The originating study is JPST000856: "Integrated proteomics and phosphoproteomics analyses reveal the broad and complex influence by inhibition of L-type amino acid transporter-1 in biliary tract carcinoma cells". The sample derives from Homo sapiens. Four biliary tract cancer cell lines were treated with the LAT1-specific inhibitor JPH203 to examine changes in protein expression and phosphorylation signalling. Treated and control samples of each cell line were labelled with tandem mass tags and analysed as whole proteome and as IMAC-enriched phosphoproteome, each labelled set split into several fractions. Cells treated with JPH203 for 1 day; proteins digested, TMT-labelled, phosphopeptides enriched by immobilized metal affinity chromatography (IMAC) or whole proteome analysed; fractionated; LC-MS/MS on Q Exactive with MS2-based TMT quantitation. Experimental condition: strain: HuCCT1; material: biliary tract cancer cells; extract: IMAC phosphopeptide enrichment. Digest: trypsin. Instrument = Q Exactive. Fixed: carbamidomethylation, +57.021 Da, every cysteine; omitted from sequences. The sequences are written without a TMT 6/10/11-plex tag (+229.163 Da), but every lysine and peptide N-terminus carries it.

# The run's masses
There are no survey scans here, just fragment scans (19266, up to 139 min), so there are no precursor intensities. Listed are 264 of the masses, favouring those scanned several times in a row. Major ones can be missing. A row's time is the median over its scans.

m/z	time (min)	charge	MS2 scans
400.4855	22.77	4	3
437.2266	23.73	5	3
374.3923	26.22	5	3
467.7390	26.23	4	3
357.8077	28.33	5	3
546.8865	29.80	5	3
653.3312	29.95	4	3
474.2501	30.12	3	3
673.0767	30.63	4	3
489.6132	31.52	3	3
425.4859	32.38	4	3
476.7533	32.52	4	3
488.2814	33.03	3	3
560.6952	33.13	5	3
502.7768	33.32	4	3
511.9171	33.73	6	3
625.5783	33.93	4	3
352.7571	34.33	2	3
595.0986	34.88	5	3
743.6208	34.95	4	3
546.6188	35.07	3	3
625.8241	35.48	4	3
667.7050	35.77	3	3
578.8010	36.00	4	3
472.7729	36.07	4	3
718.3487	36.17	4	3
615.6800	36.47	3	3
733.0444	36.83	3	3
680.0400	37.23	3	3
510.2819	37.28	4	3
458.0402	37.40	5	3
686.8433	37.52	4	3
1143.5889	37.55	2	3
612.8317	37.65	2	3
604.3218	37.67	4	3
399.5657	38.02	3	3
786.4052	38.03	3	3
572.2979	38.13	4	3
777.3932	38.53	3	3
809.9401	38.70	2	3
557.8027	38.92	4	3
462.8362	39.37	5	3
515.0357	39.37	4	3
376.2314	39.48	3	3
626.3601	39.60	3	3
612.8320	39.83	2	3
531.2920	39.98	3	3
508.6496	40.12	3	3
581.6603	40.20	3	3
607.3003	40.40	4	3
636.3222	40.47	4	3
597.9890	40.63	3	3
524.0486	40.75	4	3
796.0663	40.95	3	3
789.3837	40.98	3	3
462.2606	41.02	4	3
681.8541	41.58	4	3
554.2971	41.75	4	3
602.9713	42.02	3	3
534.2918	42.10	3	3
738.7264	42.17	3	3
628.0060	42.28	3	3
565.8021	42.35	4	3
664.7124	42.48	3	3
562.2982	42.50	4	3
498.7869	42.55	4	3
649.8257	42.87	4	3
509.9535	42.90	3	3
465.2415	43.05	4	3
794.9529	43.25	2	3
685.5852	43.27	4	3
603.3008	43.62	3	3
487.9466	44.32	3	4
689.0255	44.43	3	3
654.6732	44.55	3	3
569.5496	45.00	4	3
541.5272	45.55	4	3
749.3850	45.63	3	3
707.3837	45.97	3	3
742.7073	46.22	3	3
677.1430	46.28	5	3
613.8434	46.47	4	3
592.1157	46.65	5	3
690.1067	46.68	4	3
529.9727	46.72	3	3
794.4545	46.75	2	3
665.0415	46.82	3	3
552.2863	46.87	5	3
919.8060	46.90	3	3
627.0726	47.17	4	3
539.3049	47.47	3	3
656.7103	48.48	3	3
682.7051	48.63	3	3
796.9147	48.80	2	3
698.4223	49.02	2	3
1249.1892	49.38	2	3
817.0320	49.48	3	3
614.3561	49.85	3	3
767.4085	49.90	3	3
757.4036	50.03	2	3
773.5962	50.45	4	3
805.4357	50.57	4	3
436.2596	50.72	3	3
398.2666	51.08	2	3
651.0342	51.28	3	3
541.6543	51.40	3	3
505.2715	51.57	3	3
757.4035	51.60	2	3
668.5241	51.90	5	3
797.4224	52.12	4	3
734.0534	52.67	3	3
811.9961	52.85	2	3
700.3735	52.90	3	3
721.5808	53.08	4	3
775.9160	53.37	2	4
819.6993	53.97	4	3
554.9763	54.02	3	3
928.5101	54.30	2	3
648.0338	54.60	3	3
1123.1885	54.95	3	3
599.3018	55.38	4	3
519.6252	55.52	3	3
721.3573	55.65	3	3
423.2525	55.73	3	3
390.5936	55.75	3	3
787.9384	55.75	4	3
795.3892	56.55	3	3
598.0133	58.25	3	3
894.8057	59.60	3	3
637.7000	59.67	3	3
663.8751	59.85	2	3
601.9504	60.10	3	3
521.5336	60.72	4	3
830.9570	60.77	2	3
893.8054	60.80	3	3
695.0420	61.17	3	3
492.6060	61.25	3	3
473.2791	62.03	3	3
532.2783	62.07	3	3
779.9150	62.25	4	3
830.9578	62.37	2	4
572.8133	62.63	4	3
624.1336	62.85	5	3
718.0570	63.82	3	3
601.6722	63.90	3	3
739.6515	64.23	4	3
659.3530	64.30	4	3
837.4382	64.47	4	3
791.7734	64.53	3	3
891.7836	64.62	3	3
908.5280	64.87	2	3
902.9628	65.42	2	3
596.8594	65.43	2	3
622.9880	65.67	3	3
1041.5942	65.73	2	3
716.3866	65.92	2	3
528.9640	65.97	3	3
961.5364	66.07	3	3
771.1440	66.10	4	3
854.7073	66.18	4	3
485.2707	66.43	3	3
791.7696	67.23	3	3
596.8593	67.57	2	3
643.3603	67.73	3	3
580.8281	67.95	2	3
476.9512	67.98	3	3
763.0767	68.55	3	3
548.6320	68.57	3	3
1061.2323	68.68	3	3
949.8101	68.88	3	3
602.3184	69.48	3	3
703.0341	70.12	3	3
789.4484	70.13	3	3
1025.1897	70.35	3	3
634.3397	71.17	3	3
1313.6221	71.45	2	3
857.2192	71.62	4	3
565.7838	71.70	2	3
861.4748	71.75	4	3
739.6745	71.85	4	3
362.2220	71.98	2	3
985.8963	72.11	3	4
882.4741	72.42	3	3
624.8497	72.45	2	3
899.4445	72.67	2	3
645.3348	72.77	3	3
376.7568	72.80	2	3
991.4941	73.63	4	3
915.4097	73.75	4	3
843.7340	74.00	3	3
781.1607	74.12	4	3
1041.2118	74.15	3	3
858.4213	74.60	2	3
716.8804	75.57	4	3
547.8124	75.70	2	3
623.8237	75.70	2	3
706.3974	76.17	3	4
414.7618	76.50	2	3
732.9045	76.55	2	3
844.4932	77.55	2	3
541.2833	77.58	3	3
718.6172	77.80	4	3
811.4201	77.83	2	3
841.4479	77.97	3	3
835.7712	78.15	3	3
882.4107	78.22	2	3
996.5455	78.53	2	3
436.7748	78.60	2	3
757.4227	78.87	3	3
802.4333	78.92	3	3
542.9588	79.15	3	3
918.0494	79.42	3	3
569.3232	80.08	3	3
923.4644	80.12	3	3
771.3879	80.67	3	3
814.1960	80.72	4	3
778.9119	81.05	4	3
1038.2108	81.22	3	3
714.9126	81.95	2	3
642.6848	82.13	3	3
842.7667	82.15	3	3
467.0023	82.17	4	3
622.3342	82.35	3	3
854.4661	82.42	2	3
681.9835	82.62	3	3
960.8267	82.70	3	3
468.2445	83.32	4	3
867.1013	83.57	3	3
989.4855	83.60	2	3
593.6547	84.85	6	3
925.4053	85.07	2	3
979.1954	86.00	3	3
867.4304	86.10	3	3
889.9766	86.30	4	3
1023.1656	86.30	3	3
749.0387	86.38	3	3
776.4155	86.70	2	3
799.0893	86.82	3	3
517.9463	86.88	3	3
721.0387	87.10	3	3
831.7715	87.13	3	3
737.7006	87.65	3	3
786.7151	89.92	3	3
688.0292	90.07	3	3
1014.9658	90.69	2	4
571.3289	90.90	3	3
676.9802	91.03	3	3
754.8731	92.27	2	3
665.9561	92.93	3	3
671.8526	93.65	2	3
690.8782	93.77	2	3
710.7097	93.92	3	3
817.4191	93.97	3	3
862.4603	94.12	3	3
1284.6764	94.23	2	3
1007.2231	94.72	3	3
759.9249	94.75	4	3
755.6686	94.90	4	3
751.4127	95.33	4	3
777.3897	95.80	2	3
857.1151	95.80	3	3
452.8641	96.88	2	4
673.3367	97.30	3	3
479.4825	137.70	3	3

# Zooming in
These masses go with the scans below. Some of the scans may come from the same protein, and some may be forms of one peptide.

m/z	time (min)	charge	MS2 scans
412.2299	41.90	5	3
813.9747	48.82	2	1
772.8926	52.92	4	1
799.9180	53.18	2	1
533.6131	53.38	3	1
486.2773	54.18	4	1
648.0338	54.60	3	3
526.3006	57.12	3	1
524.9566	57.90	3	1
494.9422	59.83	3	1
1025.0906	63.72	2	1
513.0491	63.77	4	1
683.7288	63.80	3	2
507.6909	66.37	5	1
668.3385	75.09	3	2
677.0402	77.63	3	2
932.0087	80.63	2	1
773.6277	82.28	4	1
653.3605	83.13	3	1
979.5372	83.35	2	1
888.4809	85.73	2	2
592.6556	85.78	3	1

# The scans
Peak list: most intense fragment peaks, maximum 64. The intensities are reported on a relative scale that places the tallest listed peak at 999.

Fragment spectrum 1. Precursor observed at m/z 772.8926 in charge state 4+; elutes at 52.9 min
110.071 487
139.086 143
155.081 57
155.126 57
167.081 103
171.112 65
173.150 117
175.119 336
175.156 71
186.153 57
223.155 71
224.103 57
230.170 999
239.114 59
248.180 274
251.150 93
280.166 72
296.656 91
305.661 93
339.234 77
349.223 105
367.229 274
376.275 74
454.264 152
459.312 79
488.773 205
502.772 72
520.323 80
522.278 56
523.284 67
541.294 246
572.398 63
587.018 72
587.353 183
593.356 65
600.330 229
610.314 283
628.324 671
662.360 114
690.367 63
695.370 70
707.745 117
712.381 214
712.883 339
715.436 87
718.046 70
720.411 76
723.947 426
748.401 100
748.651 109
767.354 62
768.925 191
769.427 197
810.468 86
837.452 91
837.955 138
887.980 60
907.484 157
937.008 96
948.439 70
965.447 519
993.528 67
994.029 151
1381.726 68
Ion assignments: y1 (175.119); y7 (767.354); y9 (965.447); y11++ (712.381); y12++ (768.925); y13++ (837.452); y14++ (887.980); y17++ (993.528); b1 (367.229); b2 (454.264); b3 (541.294); b4 (628.324); b3-H2O (523.284); b4-H2O (610.314); b4-H2O++ (305.661); b7-H3PO4 (907.484); b8-H3PO4++ (502.772); a1 (339.234); a4 (600.330); internal PG (155.081); internal HL-CO (223.155); internal TH (239.114); internal HL (251.150); internal TK (459.312); internal LTK (572.398); Imm-H (110.071); tag ion (230.170); y11++ iso1 (712.883); y12++ iso1 (769.427); y13++ iso1 (837.955); y17++ iso1 (994.029)
Ranking:
#1 HSSSPLS[Phospho]PGGPTHLTKPTTTSSSER selected as M+1, probability 70%
#2 HSSS[Phospho]PLSPGGPTHLTKPTTTSSSER selected as M+1, probability 30%
These differ only in where the modification sits.

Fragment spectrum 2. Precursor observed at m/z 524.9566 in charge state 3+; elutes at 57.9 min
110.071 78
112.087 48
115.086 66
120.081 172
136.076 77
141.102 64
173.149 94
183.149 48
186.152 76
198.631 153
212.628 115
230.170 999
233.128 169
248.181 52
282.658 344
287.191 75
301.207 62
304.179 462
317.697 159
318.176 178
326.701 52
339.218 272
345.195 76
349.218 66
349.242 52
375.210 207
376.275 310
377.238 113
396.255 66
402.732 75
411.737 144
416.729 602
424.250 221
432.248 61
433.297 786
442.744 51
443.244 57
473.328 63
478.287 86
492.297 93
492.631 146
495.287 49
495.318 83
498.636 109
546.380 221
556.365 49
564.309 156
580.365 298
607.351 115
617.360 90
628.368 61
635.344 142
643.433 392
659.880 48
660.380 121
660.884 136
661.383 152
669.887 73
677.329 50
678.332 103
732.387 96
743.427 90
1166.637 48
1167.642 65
Ion assignments: y1 (376.275); y2 (433.297); y3 (546.380); y4 (643.433); b1 (377.238); b2 (478.287); b3++ (317.697); b4++ (375.210); b3-NH3 (617.360); b4-NH3 (732.387); b5-H3PO4++ (416.729); a1 (349.242); parent-H3PO4+++ (492.297); Imm-R-NH3 (112.087); Imm-F (120.081); tag ion (230.170); parent-H3PO4+++ iso1 (492.631)
Ranking:
#1 FTRDT[Phospho]PLGK, probability 99%

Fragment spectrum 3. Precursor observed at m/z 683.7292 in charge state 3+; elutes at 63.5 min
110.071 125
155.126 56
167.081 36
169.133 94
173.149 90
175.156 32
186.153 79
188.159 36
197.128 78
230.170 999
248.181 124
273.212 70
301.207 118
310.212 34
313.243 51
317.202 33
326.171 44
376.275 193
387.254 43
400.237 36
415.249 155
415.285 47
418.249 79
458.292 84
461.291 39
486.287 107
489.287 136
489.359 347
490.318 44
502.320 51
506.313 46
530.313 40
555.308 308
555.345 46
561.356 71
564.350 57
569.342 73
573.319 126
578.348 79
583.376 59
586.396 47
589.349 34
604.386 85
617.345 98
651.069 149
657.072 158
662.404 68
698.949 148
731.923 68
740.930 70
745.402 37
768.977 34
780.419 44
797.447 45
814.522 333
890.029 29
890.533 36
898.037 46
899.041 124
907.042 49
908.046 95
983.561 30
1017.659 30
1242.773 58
Ion assignments: y1 (376.275); y2 (489.359); y3 (604.386); y5 (814.522); y6++ (586.396); y8++ (698.949); b1 (301.207); b2 (415.249); b3 (486.287); y10-H3PO4++ (768.977); b4-H3PO4 (555.308); b6-H3PO4 (780.419); b7-H3PO4++ (569.342); b10-H3PO4++ (731.923); a1 (273.212); a2 (387.254); a3 (458.292); parent-H3PO4+++ (651.069); internal PLD (326.171); internal PQK (583.376); tag ion (230.170)
Ranking:
#1 ANAS[Phospho]PQKPLDLK, probability 99%

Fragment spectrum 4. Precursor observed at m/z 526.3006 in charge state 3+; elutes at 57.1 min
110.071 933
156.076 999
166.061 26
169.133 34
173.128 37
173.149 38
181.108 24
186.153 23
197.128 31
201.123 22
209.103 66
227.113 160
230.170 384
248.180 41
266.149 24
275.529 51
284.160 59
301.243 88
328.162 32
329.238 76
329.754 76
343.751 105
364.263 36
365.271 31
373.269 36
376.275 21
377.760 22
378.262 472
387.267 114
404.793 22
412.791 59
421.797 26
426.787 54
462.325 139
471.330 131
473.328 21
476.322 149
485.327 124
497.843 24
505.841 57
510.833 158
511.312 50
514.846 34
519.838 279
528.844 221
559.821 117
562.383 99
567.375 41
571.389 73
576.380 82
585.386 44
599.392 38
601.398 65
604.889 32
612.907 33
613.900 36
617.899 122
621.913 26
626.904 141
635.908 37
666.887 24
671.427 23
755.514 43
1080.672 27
Ion assignments: y1 (156.076); y2 (227.113); y3 (328.162); b1 (329.238); b2++ (343.751); y2-H2O (209.103); b3-H3PO4 (755.514); b3-H3PO4++ (378.262); b4-H3PO4++ (426.787); b5-H3PO4++ (476.322); b6-H3PO4++ (519.838); b6-H2O++ (559.821); b7-H3PO4++ (576.380); b8-H3PO4++ (626.904); b8-H2O++ (666.887); a1 (301.243); internal PV-CO (169.133); internal SL-CO (173.128); internal PV (197.128); internal SL (201.123); internal PVS-H2O (266.149); internal PVS (284.160); Imm-H (110.071); tag ion (230.170)
Ranking:
#1 VKS[Phospho]PVSLTAH, probability 90%
#2 VKSPVS[Phospho]LTAH, probability 5%
These differ only in where the modification sits.

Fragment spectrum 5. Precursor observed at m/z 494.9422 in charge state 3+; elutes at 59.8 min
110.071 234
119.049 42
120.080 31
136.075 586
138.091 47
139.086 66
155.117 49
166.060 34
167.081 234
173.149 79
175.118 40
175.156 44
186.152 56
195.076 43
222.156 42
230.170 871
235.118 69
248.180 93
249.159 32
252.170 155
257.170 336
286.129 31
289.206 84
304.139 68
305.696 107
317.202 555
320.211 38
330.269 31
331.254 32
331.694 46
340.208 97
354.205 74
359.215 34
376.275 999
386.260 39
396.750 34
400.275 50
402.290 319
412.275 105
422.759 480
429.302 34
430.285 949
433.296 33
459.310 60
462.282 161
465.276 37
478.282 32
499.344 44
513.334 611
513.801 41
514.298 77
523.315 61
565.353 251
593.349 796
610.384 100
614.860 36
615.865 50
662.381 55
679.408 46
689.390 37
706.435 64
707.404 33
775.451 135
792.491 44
Ion assignments: y1 (376.275); y2 (513.334); y2++ (257.170); y3 (610.384); y3++ (305.696); b1 (317.202); b2 (430.285); b3 (593.349); b4 (706.435); y4-H3PO4 (679.408); y4-H3PO4++ (340.208); y5-H3PO4 (792.491); y5-H3PO4++ (396.750); y6-H3PO4++ (478.282); b2-H2O (412.275); b5-H3PO4 (775.451); a1 (289.206); a2 (402.290); a3 (565.353); parent-H3PO4+++ (462.282); internal PH (235.118); Imm-H (110.071); Imm-Y (136.075); tag ion (230.170)
Ranking:
#1 SIYIS[Phospho]PHK, probability 99%

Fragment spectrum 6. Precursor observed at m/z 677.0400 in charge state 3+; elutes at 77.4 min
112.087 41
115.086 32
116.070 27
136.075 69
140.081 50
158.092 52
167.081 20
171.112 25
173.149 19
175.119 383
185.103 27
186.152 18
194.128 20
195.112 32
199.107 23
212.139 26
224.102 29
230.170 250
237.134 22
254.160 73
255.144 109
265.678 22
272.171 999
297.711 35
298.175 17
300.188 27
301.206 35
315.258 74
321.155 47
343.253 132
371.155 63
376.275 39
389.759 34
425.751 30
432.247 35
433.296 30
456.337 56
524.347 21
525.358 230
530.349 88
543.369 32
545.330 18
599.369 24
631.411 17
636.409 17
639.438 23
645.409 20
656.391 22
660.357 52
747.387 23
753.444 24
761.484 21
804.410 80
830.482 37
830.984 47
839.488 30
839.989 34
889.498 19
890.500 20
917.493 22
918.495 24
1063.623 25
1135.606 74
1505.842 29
Ion assignments: y1 (175.119); y2 (272.171); b1 (343.253); b2 (456.337); b3 (543.369); y1-NH3 (158.092); y2-H2O (254.160); y2-NH3 (255.144); y11-H3PO4 (1135.606); b3-H2O (525.358); b5-H2O++ (389.759); b10-H3PO4++ (645.409); b14-H3PO4++ (830.482); a1 (315.258); internal PT-CO (171.112); internal PT (199.107); internal LSP (298.175); internal PTGD (371.155); Imm-R-NH3 (112.087); tag ion (230.170); b14-H3PO4++ iso1 (830.984)
Ranking:
#1 LLSPRPSLLT[Phospho]PTGDPR, probability 65%
#2 LLS[Phospho]PRPSLLTPTGDPR, probability 15%
#3 LLSPRPS[Phospho]LLTPTGDPR, probability 5%
These differ only in where the modification sits.

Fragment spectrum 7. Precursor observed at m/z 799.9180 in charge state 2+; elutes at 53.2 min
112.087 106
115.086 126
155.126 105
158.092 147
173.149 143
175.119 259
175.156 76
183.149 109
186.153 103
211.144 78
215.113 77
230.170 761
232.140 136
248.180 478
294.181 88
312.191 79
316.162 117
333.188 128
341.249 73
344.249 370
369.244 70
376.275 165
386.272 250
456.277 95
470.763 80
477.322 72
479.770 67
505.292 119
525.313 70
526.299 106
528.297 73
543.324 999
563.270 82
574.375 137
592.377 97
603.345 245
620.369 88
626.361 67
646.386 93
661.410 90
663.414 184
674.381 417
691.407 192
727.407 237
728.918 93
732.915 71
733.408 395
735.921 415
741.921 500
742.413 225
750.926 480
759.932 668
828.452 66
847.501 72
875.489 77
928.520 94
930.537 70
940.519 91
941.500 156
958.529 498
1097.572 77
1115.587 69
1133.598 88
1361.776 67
Ion assignments: y1 (175.119); y2 (232.140); y3 (333.188); y5 (543.324); b1 (386.272); b3 (620.369); b4 (691.407); b6 (875.489); y1-NH3 (158.092); y2-NH3 (215.113); y3-NH3 (316.162); y5-H2O (525.313); y5-NH3 (526.299); y6-H3PO4 (626.361); y11-H3PO4 (1115.587); b2-NH3 (456.277); b3-NH3 (603.345); b4-NH3 (674.381); b7-H3PO4 (958.529); b7-H3PO4++ (479.770); b8-H3PO4++ (528.297); a3 (592.377); a4 (663.414); a6 (847.501); parent-H3PO4++ (750.926); internal PLT-H2O (294.181); internal PLT (312.191); Imm-R-NH3 (112.087); tag ion (230.170)
Ranking:
#1 RSFAPST[Phospho]PLTGR, probability 99%

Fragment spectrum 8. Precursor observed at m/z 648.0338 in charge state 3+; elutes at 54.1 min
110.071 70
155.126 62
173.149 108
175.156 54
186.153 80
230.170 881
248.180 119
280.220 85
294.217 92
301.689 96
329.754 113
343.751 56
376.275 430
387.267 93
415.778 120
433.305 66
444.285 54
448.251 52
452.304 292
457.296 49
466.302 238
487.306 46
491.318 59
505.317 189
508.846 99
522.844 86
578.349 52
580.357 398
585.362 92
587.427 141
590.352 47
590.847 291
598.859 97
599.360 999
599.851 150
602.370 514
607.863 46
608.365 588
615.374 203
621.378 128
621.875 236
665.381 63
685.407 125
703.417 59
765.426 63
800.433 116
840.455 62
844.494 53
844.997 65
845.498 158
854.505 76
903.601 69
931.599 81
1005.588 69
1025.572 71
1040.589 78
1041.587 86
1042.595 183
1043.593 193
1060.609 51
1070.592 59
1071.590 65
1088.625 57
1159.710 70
Ion assignments: y1 (376.275); y2 (505.317); y3 (602.370); y3++ (301.689); b1 (587.427); b1++ (294.217); b2++ (343.751); b3++ (387.267); b4++ (415.778); b5 (931.599); b5++ (466.302); b6++ (522.844); b7 (1159.710); b7++ (580.357); y2-H2O (487.306); y4-H3PO4 (685.407); y5-H3PO4 (800.433); y8-H3PO4 (1071.590); b5-H2O++ (457.296); b8-H3PO4++ (621.875); a5 (903.601); parent-H3PO4+++ (615.374); tag ion (230.170)
Ranking:
#1 KVSGTLDT[Phospho]PEK, probability 99%

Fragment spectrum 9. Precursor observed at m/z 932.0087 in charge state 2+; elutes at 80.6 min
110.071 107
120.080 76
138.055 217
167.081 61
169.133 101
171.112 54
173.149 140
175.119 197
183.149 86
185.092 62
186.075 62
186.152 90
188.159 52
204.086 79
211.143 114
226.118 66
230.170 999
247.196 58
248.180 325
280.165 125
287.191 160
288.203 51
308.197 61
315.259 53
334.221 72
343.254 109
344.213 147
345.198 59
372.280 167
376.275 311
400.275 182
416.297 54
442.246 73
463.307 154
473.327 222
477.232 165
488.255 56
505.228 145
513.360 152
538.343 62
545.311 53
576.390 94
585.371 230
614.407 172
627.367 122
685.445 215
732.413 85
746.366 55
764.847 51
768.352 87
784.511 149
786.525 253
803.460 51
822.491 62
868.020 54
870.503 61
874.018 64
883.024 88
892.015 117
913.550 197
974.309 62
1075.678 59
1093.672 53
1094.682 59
Ion assignments: y1 (175.119); y2 (288.203); y5 (585.371); b1 (287.191); b2 (400.275); b3 (513.360); b4 (614.407); b5 (685.445); b6 (784.511); b7 (913.550); a2 (372.280); parent-H3PO4++ (883.024); tag ion (230.170)
Ranking:
#1 GIITAVEPST[Phospho]PTVLR, probability 65%
#2 GIITAVEPS[Phospho]TPTVLR, probability 25%
These differ only in where the modification sits.

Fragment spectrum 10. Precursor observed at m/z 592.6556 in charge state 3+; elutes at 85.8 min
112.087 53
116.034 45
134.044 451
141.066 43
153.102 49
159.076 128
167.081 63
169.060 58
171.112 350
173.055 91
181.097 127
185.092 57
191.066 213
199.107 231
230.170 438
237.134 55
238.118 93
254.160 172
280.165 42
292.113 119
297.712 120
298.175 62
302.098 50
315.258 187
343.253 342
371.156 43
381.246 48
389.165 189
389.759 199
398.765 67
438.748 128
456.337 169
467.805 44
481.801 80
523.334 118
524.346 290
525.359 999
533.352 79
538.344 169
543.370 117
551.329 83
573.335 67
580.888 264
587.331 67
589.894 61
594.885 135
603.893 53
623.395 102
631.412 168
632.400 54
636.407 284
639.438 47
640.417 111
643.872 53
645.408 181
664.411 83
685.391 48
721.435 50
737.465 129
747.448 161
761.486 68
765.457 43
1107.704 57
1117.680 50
Ion assignments: y1 (134.044); y2 (191.066); y3 (292.113); y4 (389.165); b1 (343.253); b2 (456.337); b5++ (438.748); b8++ (587.331); b9++ (643.872); y1-H2O (116.034); y2-H2O (173.055); y4-H2O (371.156); b3-H3PO4 (525.359); b5-H3PO4++ (389.759); b7-H3PO4++ (481.801); b8-H3PO4++ (538.344); b9-H3PO4++ (594.885); b10-H3PO4++ (645.408); b10-H2O++ (685.391); a1 (315.258); internal TG-H2O (141.066); internal TG (159.076); internal PS-H2O (167.081); internal TP-CO (171.112); internal TP-H2O (181.097); internal PS (185.092); internal TP (199.107); internal PR (254.160); internal PSL-H2O (280.165); internal PSL (298.175); internal PRPSL (551.329); internal PRPSLL (664.411); Imm-R-NH3 (112.087); tag ion (230.170)
Ranking:
#1 LLS[Phospho]PRPSLLTPTGD, probability 90%
#2 LLSPRPS[Phospho]LLTPTGD, probability 5%
These differ only in where the modification sits.

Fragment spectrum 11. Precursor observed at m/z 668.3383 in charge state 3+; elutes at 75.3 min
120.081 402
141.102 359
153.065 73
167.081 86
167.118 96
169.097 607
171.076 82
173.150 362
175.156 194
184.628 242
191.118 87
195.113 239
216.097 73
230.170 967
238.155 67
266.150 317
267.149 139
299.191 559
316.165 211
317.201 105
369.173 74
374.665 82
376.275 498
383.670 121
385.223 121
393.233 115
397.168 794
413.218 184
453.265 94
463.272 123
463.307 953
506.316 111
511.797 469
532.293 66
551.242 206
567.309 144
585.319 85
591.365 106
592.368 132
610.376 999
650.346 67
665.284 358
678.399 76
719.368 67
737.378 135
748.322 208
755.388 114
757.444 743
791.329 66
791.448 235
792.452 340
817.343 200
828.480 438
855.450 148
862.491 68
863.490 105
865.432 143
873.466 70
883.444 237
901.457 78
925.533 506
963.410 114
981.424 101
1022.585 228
Ion assignments: y1 (376.275); y2 (463.307); y3 (610.376); y4 (757.444); y5 (828.480); y6 (925.533); y6++ (463.272); y7 (1022.585); y7++ (511.797); b1 (397.168); b3 (551.242); b4 (665.284); b7 (981.424); y3-H2O (592.368); b3-H3PO4 (453.265); b4-H3PO4 (567.309); b5-H2O (748.322); b7-H3PO4 (883.444); b7-H2O (963.410); a1 (369.173); internal PA-CO (141.102); internal PP-CO (167.118); internal PA (169.097); internal PP (195.113); internal NT (216.097); internal PPA (266.150); internal PAF (316.165); internal PPAF (413.218); Imm-F (120.081); tag ion (230.170)
Ranking:
#1 S[Phospho]PGNTSQPPAFFSK, probability 99%

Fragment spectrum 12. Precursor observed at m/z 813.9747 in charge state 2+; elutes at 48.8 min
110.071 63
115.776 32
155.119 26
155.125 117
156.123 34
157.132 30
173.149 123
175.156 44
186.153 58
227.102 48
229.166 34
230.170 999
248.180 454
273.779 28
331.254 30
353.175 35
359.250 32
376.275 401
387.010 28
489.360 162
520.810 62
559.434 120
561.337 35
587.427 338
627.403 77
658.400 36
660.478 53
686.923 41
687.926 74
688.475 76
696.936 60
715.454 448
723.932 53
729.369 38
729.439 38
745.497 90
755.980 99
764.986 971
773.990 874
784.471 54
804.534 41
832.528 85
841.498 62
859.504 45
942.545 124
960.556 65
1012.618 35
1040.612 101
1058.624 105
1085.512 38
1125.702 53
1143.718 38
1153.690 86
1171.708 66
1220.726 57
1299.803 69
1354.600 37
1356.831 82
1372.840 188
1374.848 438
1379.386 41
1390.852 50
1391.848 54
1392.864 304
Ion assignments: y1 (376.275); y2 (489.360); y4 (715.454); b1 (587.427); b2 (688.475); b3 (745.497); y1-NH3 (359.250); y5-H3PO4 (784.471); y6-H3PO4 (841.498); y7-H3PO4 (942.545); b6-H3PO4 (1040.612); b6-H3PO4++ (520.810); b7-H3PO4 (1153.690); a1 (559.434); a2 (660.478); parent-H3PO4++ (764.986); tag ion (230.170)
Ranking:
#1 KTGS[Phospho]PEIK, probability 99%

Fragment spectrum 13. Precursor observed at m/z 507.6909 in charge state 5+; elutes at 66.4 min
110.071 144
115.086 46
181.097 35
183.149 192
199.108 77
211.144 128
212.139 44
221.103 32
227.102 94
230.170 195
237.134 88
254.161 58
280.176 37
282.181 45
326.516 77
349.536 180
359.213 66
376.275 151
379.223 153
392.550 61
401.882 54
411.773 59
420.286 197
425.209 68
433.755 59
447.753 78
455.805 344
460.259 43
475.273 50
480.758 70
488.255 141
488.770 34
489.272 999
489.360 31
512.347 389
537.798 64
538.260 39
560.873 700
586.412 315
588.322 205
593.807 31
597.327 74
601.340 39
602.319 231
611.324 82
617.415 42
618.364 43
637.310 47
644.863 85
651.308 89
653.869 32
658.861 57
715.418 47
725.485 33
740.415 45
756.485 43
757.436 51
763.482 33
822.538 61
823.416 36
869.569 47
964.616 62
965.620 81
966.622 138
Ion assignments: y1 (376.275); y2 (489.360); y3 (586.412); y5++ (420.286); y6++ (455.805); y7++ (512.347); y8++ (560.873); y9++ (617.415); b1 (359.213); b2 (488.255); b3 (601.340); b4 (757.436); b4++ (379.223); b5++ (447.753); b6++ (538.260); b8++ (651.308); y4-NH3 (725.485); y5-NH3 (822.538); y5-NH3++ (411.773); b4-NH3 (740.415); b6-H3PO4++ (489.272); b7-H3PO4++ (537.798); b8-H3PO4++ (602.319); b9-H3PO4++ (658.861); a2 (460.259); internal LP-CO (183.149); internal PE-CO (199.108); internal LP (211.144); internal PE (227.102); internal PR (254.161); internal PLA (282.181); Imm-H (110.071); tag ion (230.170)
Ranking:
#1 EELRHT[Phospho]PELPLAPRPLK, probability 99%

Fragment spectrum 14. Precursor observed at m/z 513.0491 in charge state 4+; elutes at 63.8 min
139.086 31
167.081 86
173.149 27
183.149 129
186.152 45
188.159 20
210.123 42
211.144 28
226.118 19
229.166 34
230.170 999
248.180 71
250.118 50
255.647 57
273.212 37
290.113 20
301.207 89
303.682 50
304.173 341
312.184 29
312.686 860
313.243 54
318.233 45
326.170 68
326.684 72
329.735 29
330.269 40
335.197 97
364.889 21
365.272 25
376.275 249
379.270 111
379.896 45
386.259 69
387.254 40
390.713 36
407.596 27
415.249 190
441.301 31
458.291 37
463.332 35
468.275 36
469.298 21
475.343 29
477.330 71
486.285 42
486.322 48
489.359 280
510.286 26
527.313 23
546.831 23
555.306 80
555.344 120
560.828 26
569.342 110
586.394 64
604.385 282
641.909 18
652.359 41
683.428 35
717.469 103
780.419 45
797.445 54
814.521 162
The same neutral mass as scan 3, at another charge and at about the same time. Shared peaks include that scan's b1, b2, b3, y1, y2, y3, y5 and y6++.
Ion assignments: y1 (376.275); y2 (489.359); y3 (604.385); y4 (717.469); y5 (814.521); y6++ (586.394); b1 (301.207); b2 (415.249); b3 (486.285); y7-NH3++ (641.909); b3-H2O (468.275); b4-H3PO4 (555.306); b5-H3PO4 (652.359); b6-H3PO4 (780.419); b7-H3PO4++ (569.342); a1 (273.212); a2 (387.254); a3 (458.291); internal PLD (326.170); internal KPLD (683.428); tag ion (230.170)
Ranking:
#1 ANAS[Phospho]PQKPLDLK, probability 99%

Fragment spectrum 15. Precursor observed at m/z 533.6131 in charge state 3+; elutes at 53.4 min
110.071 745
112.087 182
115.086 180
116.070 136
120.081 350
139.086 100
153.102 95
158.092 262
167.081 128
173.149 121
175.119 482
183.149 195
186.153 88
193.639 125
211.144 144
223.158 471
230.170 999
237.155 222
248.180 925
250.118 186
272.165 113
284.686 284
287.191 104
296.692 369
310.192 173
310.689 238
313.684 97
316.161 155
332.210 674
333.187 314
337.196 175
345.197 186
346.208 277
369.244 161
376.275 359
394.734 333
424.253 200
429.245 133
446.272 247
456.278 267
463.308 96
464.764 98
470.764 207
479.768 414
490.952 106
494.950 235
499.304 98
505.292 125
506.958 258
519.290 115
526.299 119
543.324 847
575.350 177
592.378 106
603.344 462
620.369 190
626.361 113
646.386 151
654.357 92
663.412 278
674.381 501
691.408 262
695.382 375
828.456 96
The same neutral mass as scan 7, in a different charge state and at about the same time. Recurring here: scan 7's b3, b4, y1, y3 and y5.
Ion assignments: y1 (175.119); y3 (333.187); y4 (446.272); y5 (543.324); y5++ (272.165); b1++ (193.639); b2++ (237.155); b3 (620.369); b3++ (310.689); b4 (691.408); b4++ (346.208); b5++ (394.734); y1-NH3 (158.092); y3-NH3 (316.161); y4-NH3 (429.245); y5-NH3 (526.299); y6-H3PO4 (626.361); y6-H3PO4++ (313.684); b2-NH3 (456.278); b3-NH3 (603.344); b4-NH3 (674.381); b7-H3PO4++ (479.768); a3 (592.378); a4 (663.412); internal PL-CO (183.149); internal PL (211.144); Imm-R-NH3 (112.087); Imm-F (120.081); tag ion (230.170)
Ranking:
#1 RSFAPST[Phospho]PLTGR, probability 90%
#2 RSFAPS[Phospho]TPLTGR, probability 10%
These differ only in where the modification sits.

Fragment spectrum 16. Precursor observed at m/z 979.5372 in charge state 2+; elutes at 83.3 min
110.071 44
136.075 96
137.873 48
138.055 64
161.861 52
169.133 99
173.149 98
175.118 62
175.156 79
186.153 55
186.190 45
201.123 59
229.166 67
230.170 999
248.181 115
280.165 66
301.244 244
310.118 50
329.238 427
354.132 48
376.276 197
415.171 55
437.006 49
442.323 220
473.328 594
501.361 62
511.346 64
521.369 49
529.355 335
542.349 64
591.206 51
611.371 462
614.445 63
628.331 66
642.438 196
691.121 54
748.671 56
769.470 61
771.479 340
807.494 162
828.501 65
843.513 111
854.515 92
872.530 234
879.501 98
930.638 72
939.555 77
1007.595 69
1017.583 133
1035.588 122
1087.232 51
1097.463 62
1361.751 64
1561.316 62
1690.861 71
Ion assignments: y1 (376.276); y2 (473.328); b1 (329.238); b2 (442.323); b3 (529.355); b4 (642.438); b5 (771.479); b6 (872.530); b7 (1035.588); y3-H3PO4 (542.349); b3-H2O (511.346); b6-H2O (854.515); b7-H2O (1017.583); a1 (301.244); a3 (501.361); a4 (614.445); a7 (1007.595); internal LS (201.123); Imm-Y (136.075); tag ion (230.170)
Ranking:
#1 VLSLETYPVSS[Phospho]PK, probability 95%

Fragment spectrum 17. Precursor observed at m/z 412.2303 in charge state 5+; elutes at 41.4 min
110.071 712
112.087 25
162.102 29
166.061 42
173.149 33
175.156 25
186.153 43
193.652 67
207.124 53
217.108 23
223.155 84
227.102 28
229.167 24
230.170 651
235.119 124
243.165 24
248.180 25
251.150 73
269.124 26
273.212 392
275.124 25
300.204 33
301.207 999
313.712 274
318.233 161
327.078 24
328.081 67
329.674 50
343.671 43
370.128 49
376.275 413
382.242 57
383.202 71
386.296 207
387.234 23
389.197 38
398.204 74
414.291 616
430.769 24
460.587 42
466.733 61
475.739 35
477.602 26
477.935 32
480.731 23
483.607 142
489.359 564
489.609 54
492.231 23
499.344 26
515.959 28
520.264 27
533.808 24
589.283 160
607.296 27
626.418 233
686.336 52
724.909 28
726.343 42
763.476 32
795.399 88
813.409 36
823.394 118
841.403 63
Ion assignments: y1 (376.275); y2 (489.359); y3 (626.418); y3++ (313.712); y4 (763.476); y4++ (382.242); y5++ (430.769); b1 (301.207); b2 (414.291); y7-H3PO4++ (533.808); y10-H3PO4++ (724.909); y11-H2O++ (813.409); a1 (273.212); a2 (386.296); internal PH-CO (207.124); internal HL-CO (223.155); internal PE (227.102); internal PH (235.119); internal HL (251.150); internal HH (275.124); internal PER (383.202); internal PERH (520.264); Imm-H (110.071); Imm-R-NH3 (112.087); tag ion (230.170)
Ranking:
#1 AIPPERHS[Phospho]PHHLK, probability 99%

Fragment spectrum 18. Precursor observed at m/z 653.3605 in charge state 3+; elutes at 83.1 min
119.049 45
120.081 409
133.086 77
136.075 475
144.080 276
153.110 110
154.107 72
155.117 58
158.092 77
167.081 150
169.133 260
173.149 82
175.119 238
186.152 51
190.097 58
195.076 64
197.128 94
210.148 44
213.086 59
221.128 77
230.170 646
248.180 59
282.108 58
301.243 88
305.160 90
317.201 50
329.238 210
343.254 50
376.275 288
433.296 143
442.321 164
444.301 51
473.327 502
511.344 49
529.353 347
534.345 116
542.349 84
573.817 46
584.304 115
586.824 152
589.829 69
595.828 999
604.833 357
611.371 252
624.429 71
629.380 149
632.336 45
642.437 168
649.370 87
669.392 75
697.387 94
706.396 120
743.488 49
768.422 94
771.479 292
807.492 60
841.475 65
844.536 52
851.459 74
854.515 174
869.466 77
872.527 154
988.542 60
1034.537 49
Same neutral mass as scan 16, in a different charge state and at about the same time. The peaks in common include scan 16's b1, b2, b3, b4, b5, b6, y1 and y2.
Ion assignments: y1 (376.275); y2 (473.327); b1 (329.238); b2 (442.321); b3 (529.353); b4 (642.437); b5 (771.479); b6 (872.527); y3-H3PO4 (542.349); y4-H3PO4 (629.380); b3-H2O (511.344); b4-H2O (624.429); b6-H2O (854.515); a1 (301.243); a5 (743.488); a6 (844.536); Imm-Y (136.075); tag ion (230.170)
Ranking:
#1 VLSLETYPVSS[Phospho]PK, probability 90%
#2 VLSLETYPVS[Phospho]SPK, probability 5%
These differ only in where the modification sits.

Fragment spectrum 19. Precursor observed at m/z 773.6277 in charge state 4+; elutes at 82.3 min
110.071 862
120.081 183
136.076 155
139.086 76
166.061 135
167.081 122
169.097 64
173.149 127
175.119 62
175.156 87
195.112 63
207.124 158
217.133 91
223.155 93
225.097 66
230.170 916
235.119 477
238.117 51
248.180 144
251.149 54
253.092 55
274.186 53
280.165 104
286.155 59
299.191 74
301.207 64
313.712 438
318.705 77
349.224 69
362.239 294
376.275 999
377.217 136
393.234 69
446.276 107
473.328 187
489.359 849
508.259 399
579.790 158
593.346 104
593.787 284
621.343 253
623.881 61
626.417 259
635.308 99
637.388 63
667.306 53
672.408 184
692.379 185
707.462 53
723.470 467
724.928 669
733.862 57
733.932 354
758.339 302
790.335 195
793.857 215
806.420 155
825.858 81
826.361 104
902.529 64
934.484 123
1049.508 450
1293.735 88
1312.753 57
Ion assignments: y1 (376.275); y2 (489.359); y3 (626.417); y3++ (313.712); y4 (723.470); y4++ (362.239); b1 (393.234); b2 (508.259); b3 (621.343); b4 (692.379); b5 (806.420); b6 (934.484); b7 (1049.508); b8++ (593.787); b9++ (667.306); b11++ (790.335); b12++ (825.858); y9-H3PO4++ (623.881); y10-H3PO4++ (672.408); a3 (593.346); internal AP (169.097); internal PP (195.112); internal PH-CO (207.124); internal HI-CO (223.155); internal DH-CO (225.097); internal PH (235.119); internal HI (251.149); internal DH (253.092); Imm-H (110.071); Imm-F (120.081); Imm-Y (136.076); tag ion (230.170); b12++ iso1 (826.361)
Ranking:
#1 YDLANQDHM[Oxidation]MDAPPLS[Phospho]PFPHIK, probability 85%
#2 YDLANQDHMM[Oxidation]DAPPLS[Phospho]PFPHIK, probability 10%
These differ only in where the modification sits.

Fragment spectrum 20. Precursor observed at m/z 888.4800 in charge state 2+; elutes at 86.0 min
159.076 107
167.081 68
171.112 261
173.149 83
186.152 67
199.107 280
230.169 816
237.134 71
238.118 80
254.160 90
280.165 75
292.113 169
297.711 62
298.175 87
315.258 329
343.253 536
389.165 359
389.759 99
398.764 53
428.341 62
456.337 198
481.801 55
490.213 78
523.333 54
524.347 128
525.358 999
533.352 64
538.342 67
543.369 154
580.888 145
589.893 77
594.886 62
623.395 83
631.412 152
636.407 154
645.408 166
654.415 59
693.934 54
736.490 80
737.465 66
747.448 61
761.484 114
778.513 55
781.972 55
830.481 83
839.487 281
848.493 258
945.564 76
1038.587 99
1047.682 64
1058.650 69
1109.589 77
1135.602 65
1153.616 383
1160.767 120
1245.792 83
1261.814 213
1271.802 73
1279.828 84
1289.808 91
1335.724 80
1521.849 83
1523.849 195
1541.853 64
Same neutral mass as scan 10, in a different charge state and at about the same time. The peaks in common include scan 10's b1, b2, y3 and y4.
Ion assignments: y3 (292.113); y4 (389.165); y5 (490.213); y11 (1153.616); b1 (343.253); b2 (456.337); y11-H2O (1135.602); y13-H3PO4 (1335.724); b3-H3PO4 (525.358); b5-H3PO4 (778.513); b7-H3PO4++ (481.801); b8-H3PO4++ (538.342); b9-H3PO4++ (594.886); b10-H3PO4 (1289.808); b10-H3PO4++ (645.408); b11-H3PO4++ (693.934); a1 (315.258); a2 (428.341); parent-H3PO4++ (839.487); internal TG (159.076); internal TP-CO (171.112); internal TP (199.107); internal PR (254.160); internal PSL-H2O (280.165); internal PSL (298.175); tag ion (230.169)
Ranking:
#1 LLS[Phospho]PRPSLLTPTGD, probability 75%

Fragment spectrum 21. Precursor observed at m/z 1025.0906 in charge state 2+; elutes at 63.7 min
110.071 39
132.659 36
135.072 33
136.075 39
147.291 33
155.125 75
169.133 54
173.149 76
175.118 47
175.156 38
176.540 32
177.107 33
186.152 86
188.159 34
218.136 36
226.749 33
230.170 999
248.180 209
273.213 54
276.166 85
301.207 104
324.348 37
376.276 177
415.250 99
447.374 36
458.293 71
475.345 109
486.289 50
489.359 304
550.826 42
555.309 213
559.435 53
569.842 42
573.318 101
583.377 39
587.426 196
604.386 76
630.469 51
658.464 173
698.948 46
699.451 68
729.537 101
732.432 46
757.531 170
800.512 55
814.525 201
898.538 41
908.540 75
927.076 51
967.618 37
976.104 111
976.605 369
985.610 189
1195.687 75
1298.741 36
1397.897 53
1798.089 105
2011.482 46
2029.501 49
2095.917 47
Same neutral mass as scan 14, at another charge and at about the same time. Shared peaks include scan 14's b1, b2, b3, y1, y2, y3 and y5.
Ion assignments: y1 (376.276); y2 (489.359); y3 (604.386); y5 (814.525); y8++ (698.948); b1 (301.207); b2 (415.250); b3 (486.289); b4-H3PO4 (555.309); a1 (273.213); a3 (458.293); parent-H3PO4++ (976.104); internal PQK (583.377); internal PQKPLD (908.540); tag ion (230.170); y8++ iso1 (699.451)
Ranking:
#1 ANAS[Phospho]PQKPLDLK, probability 99%

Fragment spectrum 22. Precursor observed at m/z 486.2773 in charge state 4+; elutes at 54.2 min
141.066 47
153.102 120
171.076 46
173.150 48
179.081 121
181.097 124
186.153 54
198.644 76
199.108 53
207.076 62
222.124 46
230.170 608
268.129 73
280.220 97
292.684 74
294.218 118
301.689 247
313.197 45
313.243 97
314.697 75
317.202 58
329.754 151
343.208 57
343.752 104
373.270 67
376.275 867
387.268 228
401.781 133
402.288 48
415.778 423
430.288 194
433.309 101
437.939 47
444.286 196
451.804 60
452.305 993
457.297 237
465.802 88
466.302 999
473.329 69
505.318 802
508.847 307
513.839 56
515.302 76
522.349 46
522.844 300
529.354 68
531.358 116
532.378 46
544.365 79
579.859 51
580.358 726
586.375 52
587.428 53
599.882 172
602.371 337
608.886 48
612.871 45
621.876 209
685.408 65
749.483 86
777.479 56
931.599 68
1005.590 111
The same neutral mass as scan 8, in a different charge state and at about the same time. Recurring here: that scan's b5, b5++, b6++, b7++, y1, y2, y3 and y3++.
Ion assignments: y1 (376.275); y2 (505.318); y3 (602.371); y3++ (301.689); b1 (587.428); b1++ (294.218); b2++ (343.752); b3++ (387.268); b4++ (415.778); b5 (931.599); b5++ (466.302); b6++ (522.844); b7++ (580.358); y3-H2O++ (292.684); y4-H3PO4 (685.408); y4-H3PO4++ (343.208); b5-H2O++ (457.297); b6-H2O++ (513.839); b8-H3PO4++ (621.876); tag ion (230.170)
Ranking:
#1 KVSGTLDT[Phospho]PEK, probability 99%

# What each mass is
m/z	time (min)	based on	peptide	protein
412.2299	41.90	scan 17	AIPPERHS[Phospho]PHHLK	NCOR2
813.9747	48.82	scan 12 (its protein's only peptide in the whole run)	KTGS[Phospho]PEIK	NSD3 (rests on one peptide)
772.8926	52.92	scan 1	HSSSPLS[Phospho]PGGPTHLTKPTTTSSSER selected as M+1 (site uncertain)	NCOR2
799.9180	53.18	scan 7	RSFAPST[Phospho]PLTGR	RBL1
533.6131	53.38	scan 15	RSFAPST[Phospho]PLTGR (site uncertain)	RBL1
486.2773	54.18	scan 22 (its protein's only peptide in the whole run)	KVSGTLDT[Phospho]PEK	NIFK (rests on one peptide)
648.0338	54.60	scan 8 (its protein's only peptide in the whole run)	KVSGTLDT[Phospho]PEK	NIFK (rests on one peptide)
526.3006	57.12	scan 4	VKS[Phospho]PVSLTAH (site uncertain)	RBL1
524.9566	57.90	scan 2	FTRDT[Phospho]PLGK	RBL1
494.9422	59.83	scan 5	SIYIS[Phospho]PHK	RBL1
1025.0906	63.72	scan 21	ANAS[Phospho]PQKPLDLK	NCOR2
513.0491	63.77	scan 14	ANAS[Phospho]PQKPLDLK	NCOR2
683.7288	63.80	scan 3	ANAS[Phospho]PQKPLDLK	NCOR2
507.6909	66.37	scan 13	EELRHT[Phospho]PELPLAPRPLK	NCOR2
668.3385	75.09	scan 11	S[Phospho]PGNTSQPPAFFSK	NCOR2
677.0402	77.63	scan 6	LLSPRPSLLT[Phospho]PTGDPR (site uncertain)	NCOR2
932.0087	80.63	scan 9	GIITAVEPST[Phospho]PTVLR (site uncertain)	NCOR2
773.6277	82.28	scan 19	YDLANQDHM[Oxidation]MDAPPLS[Phospho]PFPHIK (site uncertain)	RBL1
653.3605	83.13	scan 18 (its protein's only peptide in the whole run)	VLSLETYPVSS[Phospho]PK (site uncertain)	ATP13A3 (rests on one peptide)
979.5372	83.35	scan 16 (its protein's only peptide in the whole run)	VLSLETYPVSS[Phospho]PK	ATP13A3 (rests on one peptide)
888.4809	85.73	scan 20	LLS[Phospho]PRPSLLTPTGD (uncertain)	NCOR2, if the peptide is right
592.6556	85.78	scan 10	LLS[Phospho]PRPSLLTPTGD (site uncertain)	NCOR2

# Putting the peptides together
- Scans 1, 3, 6, 9, 10, 11, 13, 14, 17 and 21: 8 peptides of Nuclear receptor corepressor 2 (NCOR2, Q9Y618). These scans cover residues 937-964, 1334-1346, 1431-1447, 1772-1796, 1882-1896 and 2258-2271 of its 2514 residues. Scan 20 may belong here too.
- Scans 2, 4, 5, 7, 15 and 19: 5 peptides of Retinoblastoma-like protein 1 (RBL1, P28749). These scans cover residues 336-344, 363-374, 747-756, 949-970 and 984-991 of its 1068 residues.